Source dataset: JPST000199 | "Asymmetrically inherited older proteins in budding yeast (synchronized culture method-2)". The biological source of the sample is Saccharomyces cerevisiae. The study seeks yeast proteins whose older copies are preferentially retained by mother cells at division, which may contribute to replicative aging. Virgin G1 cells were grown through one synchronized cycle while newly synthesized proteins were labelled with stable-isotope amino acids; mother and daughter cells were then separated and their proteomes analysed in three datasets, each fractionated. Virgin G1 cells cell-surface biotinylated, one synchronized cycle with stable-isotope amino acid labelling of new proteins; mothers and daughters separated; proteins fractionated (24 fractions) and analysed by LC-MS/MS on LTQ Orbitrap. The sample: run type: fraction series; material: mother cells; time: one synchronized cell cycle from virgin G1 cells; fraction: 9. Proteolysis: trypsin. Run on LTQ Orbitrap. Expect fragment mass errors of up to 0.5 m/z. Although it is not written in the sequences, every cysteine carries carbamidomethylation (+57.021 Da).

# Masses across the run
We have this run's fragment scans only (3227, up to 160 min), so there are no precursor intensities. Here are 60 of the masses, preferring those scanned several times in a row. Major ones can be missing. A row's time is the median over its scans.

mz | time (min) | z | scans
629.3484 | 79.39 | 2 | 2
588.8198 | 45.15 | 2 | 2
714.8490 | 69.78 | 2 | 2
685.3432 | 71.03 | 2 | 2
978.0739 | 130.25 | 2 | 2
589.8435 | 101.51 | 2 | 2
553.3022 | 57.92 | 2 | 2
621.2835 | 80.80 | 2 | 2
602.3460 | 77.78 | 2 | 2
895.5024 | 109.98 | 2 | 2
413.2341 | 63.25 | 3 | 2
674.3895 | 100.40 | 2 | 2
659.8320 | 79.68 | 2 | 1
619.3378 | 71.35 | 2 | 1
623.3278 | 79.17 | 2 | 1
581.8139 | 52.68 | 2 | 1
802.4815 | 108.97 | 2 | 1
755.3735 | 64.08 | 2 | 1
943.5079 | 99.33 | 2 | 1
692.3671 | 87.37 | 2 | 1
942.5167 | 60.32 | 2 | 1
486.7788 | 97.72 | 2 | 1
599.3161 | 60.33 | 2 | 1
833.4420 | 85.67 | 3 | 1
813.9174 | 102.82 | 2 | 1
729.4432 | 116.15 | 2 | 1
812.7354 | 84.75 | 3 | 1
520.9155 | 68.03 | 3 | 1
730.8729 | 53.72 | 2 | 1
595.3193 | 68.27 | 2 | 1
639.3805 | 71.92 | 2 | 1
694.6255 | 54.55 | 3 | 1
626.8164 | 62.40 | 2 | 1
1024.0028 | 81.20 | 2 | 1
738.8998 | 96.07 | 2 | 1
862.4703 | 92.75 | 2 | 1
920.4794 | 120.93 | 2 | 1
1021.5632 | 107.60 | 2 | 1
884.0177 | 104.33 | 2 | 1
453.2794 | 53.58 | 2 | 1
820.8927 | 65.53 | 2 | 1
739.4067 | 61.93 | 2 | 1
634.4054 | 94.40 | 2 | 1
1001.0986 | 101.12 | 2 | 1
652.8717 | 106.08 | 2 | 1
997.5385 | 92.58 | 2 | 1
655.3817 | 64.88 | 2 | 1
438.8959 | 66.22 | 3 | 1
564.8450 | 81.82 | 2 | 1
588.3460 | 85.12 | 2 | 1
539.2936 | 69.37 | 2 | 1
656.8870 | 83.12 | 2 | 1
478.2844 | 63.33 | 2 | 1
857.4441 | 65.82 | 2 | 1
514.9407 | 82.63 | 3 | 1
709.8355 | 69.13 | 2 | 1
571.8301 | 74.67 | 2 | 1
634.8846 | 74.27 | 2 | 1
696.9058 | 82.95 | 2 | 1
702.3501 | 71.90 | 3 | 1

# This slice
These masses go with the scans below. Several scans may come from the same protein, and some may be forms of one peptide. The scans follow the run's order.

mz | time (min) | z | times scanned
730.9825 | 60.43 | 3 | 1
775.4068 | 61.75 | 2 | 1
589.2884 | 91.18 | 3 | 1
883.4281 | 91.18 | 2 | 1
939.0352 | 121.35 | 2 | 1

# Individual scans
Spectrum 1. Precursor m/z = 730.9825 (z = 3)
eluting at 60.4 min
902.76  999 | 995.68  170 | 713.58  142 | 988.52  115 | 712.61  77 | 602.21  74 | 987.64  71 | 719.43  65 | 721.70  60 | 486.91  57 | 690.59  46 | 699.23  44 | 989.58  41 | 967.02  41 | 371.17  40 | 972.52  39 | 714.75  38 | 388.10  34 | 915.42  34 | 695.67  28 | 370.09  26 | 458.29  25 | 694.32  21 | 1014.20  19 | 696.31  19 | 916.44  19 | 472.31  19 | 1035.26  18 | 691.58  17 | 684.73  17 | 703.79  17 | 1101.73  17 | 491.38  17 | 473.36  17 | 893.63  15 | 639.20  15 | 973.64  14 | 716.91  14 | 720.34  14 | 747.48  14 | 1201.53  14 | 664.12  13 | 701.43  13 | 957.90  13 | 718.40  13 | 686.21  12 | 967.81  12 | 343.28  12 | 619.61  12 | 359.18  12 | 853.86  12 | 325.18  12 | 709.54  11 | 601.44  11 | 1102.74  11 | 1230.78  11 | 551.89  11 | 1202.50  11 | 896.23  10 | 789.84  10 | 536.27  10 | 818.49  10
Peaks accounted for:
m/z 690.59: y6
m/z 915.42: y9
m/z 458.29: y9++
m/z 972.52: y10
m/z 486.91: y10++
m/z 694.32: y13++
m/z 902.76: y16++
m/z 967.02: y17++
m/z 995.68: y18++
m/z 388.10: b4
m/z 370.09: b4-H2O
m/z 371.17: b4-NH3
m/z 713.58: b13-H2O++
m/z 691.58: y6 M+1
m/z 916.44: y9 M+1
m/z 973.64: y10 M+1
Suggested sequence: SNGEPCCEWVGPAGSGHYVK - 99%
From: 6-phosphogluconate dehydrogenase, decarboxylating 2 (GND2, P53319)

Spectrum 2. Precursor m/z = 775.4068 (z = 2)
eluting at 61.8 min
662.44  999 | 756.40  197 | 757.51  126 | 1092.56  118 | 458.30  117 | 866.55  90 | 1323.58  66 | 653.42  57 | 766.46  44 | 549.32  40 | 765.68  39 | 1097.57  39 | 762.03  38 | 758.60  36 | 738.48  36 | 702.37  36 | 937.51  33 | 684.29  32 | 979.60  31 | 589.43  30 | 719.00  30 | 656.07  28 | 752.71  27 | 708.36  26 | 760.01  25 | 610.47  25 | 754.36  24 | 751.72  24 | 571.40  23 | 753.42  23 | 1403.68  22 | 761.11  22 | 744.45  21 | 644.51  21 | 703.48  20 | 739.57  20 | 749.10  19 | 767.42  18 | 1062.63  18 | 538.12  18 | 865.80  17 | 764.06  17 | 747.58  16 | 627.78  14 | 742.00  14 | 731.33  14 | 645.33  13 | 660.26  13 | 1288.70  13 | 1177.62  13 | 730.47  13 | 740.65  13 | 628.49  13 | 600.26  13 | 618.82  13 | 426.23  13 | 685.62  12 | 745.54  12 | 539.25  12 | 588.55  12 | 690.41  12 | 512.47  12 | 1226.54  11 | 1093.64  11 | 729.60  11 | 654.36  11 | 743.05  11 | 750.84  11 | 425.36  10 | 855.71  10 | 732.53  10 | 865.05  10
Peaks accounted for:
m/z 458.30: y4
m/z 571.40: y5
m/z 708.36: y6
m/z 866.55: y8
m/z 937.51: y9
m/z 1097.57: y10
m/z 549.32: y10++
m/z 1323.58: y12
m/z 662.44: y12++
m/z 719.00: y13++
m/z 684.29: b6
m/z 979.60: b9
m/z 1092.56: b10
m/z 1403.68: b13
m/z 702.37: b13++
m/z 753.42: b7-H2O
m/z 754.36: b7-NH3
m/z 766.46: precursor-H2O++
m/z 1093.64: b10 M+1
Suggested sequence: ILPECASAHLPVDK - 99%
From: 6-phosphogluconate dehydrogenase, decarboxylating 2 (GND2, P53319)

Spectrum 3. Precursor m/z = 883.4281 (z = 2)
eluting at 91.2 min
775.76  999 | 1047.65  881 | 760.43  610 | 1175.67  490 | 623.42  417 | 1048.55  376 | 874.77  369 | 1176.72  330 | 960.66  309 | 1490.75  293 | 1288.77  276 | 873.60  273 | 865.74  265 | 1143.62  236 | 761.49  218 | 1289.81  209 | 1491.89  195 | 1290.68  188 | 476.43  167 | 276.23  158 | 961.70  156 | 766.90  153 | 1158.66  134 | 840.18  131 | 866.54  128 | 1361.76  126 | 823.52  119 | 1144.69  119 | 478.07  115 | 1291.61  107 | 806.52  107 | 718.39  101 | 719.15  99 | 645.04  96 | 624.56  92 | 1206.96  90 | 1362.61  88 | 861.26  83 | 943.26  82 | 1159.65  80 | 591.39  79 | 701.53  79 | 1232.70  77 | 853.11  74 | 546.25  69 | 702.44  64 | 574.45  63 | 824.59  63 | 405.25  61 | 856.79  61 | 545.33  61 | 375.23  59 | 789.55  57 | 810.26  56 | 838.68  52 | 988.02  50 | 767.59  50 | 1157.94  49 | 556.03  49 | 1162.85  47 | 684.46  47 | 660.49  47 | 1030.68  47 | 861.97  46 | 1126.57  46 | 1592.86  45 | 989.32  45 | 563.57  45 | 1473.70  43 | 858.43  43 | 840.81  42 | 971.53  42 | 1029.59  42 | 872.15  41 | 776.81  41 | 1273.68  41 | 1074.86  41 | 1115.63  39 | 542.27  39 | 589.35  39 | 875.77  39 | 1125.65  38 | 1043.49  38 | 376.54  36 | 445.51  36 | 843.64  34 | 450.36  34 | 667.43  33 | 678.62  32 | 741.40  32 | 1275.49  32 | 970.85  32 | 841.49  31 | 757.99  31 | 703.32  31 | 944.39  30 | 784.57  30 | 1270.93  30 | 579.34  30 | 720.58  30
Peaks accounted for:
m/z 276.23: y2
m/z 405.25: y3
m/z 476.43: y4
m/z 623.42: y5
m/z 760.43: y6
m/z 873.60: y7
m/z 960.66: y8
m/z 1047.65: y9
m/z 1175.67: y10
m/z 1288.77: y11
m/z 645.04: y11++
m/z 718.39: y12++
m/z 775.76: y13++
m/z 591.39: b5
m/z 806.52: b7
m/z 1143.62: b10
m/z 1361.76: b12
m/z 1490.75: b13
m/z 1029.59: y9-H2O
m/z 1158.66: y10-NH3
m/z 574.45: b5-NH3
m/z 701.53: b6-H2O
m/z 1125.65: b10-H2O
m/z 1126.57: b10-NH3
m/z 1273.68: b11-NH3
m/z 1473.70: b13-NH3
m/z 450.36: a4
m/z 1115.63: a10
m/z 874.77: precursor-H2O++
m/z 624.56: y5 M+1
m/z 761.49: y6 M+1
m/z 961.70: y8 M+1
m/z 1048.55: y9 M+1
m/z 1144.69: b10 M+1
m/z 1159.65: y10-NH3 M+1
m/z 1176.72: y10 M+1
m/z 1289.81: y11 M+1
m/z 1362.61: b12 M+1
m/z 1491.89: b13 M+1
Suggested sequence: TDNFLQSSLHFAETR - 99%
From: Putative mitochondrial carnitine O-acetyltransferase (YAT1, P80235)

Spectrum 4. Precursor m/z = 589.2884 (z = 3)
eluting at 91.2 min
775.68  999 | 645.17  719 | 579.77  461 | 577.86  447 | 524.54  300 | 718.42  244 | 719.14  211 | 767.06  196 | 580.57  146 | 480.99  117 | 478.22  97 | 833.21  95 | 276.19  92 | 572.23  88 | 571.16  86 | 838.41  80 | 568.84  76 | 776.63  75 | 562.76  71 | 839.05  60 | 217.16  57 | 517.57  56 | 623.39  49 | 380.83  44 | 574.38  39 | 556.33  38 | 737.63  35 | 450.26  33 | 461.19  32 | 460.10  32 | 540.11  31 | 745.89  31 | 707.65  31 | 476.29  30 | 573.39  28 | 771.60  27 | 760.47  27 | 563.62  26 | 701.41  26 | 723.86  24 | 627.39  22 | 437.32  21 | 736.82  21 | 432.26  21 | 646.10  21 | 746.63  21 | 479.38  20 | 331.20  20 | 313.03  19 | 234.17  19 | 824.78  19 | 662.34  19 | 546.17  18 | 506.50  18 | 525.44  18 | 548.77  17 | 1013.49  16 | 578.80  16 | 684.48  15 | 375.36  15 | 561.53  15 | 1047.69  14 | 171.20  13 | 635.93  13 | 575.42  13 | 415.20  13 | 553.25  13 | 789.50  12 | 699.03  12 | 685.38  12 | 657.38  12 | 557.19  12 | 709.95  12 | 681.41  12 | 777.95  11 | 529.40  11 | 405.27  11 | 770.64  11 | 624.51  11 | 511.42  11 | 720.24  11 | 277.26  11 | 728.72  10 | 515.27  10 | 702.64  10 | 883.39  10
The same neutral mass as scan 3, at another charge and at about the same time. The peaks in common include scan 3's y2, y4, y5, y6, y11++, y12++ and y13++.
Peaks accounted for:
m/z 276.19: y2
m/z 476.29: y4
m/z 623.39: y5
m/z 760.47: y6
m/z 380.83: y6++
m/z 437.32: y7++
m/z 480.99: y8++
m/z 524.54: y9++
m/z 645.17: y11++
m/z 718.42: y12++
m/z 775.68: y13++
m/z 833.21: y14++
m/z 217.16: b2
m/z 478.22: b4
m/z 572.23: b10++
m/z 745.89: b13++
m/z 461.19: b4-NH3
m/z 701.41: b6-H2O
m/z 450.26: a4
m/z 579.77: y10-H2O++ or y10-NH3++
m/z 479.38: b4 M+1
m/z 624.51: y5 M+1
Suggested sequence: TDNFLQSSLHFAETR - 99%
From: Putative mitochondrial carnitine O-acetyltransferase (YAT1, P80235)

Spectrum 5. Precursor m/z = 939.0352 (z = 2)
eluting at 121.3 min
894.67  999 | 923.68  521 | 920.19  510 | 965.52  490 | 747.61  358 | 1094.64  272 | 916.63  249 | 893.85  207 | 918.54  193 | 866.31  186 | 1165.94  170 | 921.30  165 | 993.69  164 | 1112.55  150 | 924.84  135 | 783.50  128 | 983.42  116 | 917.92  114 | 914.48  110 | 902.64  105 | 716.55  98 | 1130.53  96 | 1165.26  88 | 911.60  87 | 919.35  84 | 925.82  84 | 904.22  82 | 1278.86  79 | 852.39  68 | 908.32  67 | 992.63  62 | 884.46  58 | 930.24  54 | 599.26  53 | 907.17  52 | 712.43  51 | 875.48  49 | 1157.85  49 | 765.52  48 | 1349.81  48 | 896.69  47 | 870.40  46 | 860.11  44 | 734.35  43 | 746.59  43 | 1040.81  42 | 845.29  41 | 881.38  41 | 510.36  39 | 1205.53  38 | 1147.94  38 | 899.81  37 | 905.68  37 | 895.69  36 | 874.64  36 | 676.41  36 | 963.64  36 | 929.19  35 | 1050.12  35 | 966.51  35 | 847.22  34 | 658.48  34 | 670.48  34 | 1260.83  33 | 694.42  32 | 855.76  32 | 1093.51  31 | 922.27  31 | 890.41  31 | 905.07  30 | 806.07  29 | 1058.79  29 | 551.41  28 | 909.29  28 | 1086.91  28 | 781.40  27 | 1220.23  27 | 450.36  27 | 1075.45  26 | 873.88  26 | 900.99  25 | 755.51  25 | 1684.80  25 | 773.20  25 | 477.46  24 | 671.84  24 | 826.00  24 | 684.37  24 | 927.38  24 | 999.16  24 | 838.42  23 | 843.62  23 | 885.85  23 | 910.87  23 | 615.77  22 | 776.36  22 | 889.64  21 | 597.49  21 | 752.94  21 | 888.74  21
Peaks accounted for:
m/z 450.36: y4
m/z 551.41: y5
m/z 747.61: y7
m/z 894.67: y8
m/z 993.69: y9
m/z 1094.64: y10
m/z 1165.94: y11
m/z 1278.86: y12
m/z 1349.81: y13
m/z 599.26: b6
m/z 712.43: b7
m/z 783.50: b8
m/z 884.46: b9
m/z 983.42: b10
m/z 1130.53: b11
m/z 1260.83: y12-H2O
m/z 510.36: b5-H2O
m/z 694.42: b7-H2O
m/z 765.52: b8-H2O
m/z 866.31: b9-H2O
m/z 965.52: b10-H2O
m/z 1112.55: b11-H2O
m/z 684.37: a7
m/z 755.51: a8
m/z 895.69: y8 M+1
m/z 966.51: b10-H2O M+1
Suggested sequence: IGPMEAIATVFPVTGLVR[+6.0201] - 99%
From: 5'-3' exoribonuclease 1 (XRN1, P22147)

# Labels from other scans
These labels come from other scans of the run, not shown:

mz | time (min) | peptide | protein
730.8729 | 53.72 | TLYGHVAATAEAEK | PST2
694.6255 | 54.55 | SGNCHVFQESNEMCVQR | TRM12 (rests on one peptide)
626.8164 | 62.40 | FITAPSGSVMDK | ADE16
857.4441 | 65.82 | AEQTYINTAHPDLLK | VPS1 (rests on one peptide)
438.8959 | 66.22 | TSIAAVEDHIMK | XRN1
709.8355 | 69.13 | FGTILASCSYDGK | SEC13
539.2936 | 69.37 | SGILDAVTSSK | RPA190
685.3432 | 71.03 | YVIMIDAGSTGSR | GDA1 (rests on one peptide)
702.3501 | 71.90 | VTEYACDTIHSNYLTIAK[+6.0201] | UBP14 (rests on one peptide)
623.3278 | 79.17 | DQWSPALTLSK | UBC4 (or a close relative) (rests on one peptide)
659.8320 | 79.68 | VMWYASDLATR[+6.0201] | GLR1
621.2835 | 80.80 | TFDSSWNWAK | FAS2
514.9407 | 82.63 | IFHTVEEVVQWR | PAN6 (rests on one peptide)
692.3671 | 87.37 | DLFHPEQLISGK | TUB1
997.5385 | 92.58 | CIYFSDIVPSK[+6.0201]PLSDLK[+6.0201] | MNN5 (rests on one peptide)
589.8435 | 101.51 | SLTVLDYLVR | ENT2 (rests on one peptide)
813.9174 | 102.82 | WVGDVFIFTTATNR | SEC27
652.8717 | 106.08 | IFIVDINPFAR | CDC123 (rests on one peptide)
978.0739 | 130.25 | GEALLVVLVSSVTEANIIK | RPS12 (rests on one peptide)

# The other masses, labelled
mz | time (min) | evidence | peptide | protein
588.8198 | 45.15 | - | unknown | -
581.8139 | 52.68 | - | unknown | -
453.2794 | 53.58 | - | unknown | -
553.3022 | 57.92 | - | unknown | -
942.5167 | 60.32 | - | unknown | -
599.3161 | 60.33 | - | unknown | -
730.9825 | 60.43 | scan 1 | SNGEPCCEWVGPAGSGHYVK | GND2
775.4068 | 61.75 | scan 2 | ILPECASAHLPVDK | GND2
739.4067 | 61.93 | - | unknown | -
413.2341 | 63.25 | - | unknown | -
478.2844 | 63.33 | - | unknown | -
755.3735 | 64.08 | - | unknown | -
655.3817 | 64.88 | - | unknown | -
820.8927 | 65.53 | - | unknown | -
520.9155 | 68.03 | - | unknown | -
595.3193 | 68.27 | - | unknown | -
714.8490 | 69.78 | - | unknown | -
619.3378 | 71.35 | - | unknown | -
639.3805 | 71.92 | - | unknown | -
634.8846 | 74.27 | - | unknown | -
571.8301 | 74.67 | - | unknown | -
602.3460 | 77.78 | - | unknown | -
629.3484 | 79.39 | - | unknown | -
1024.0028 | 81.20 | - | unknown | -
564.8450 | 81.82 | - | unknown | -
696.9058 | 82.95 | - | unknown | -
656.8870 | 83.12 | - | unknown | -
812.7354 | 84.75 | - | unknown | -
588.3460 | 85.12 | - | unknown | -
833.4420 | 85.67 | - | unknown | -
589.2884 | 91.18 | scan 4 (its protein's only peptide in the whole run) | TDNFLQSSLHFAETR | YAT1 (rests on one peptide)
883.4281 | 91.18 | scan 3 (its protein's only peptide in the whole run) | TDNFLQSSLHFAETR | YAT1 (rests on one peptide)
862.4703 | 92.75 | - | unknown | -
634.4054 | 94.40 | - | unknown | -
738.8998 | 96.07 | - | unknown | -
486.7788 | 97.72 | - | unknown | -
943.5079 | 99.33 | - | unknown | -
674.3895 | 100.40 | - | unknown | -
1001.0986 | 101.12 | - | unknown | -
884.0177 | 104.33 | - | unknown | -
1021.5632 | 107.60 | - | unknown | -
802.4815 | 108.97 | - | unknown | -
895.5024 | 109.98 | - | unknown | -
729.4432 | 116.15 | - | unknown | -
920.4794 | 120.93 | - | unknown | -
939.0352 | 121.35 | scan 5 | IGPMEAIATVFPVTGLVR[+6.0201] | XRN1

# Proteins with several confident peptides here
- Scans 1 and 2: 2 peptides of 6-phosphogluconate dehydrogenase, decarboxylating 2 (GND2, P53319). These scans cover residues 166-185 and 459-472 of its 492 residues.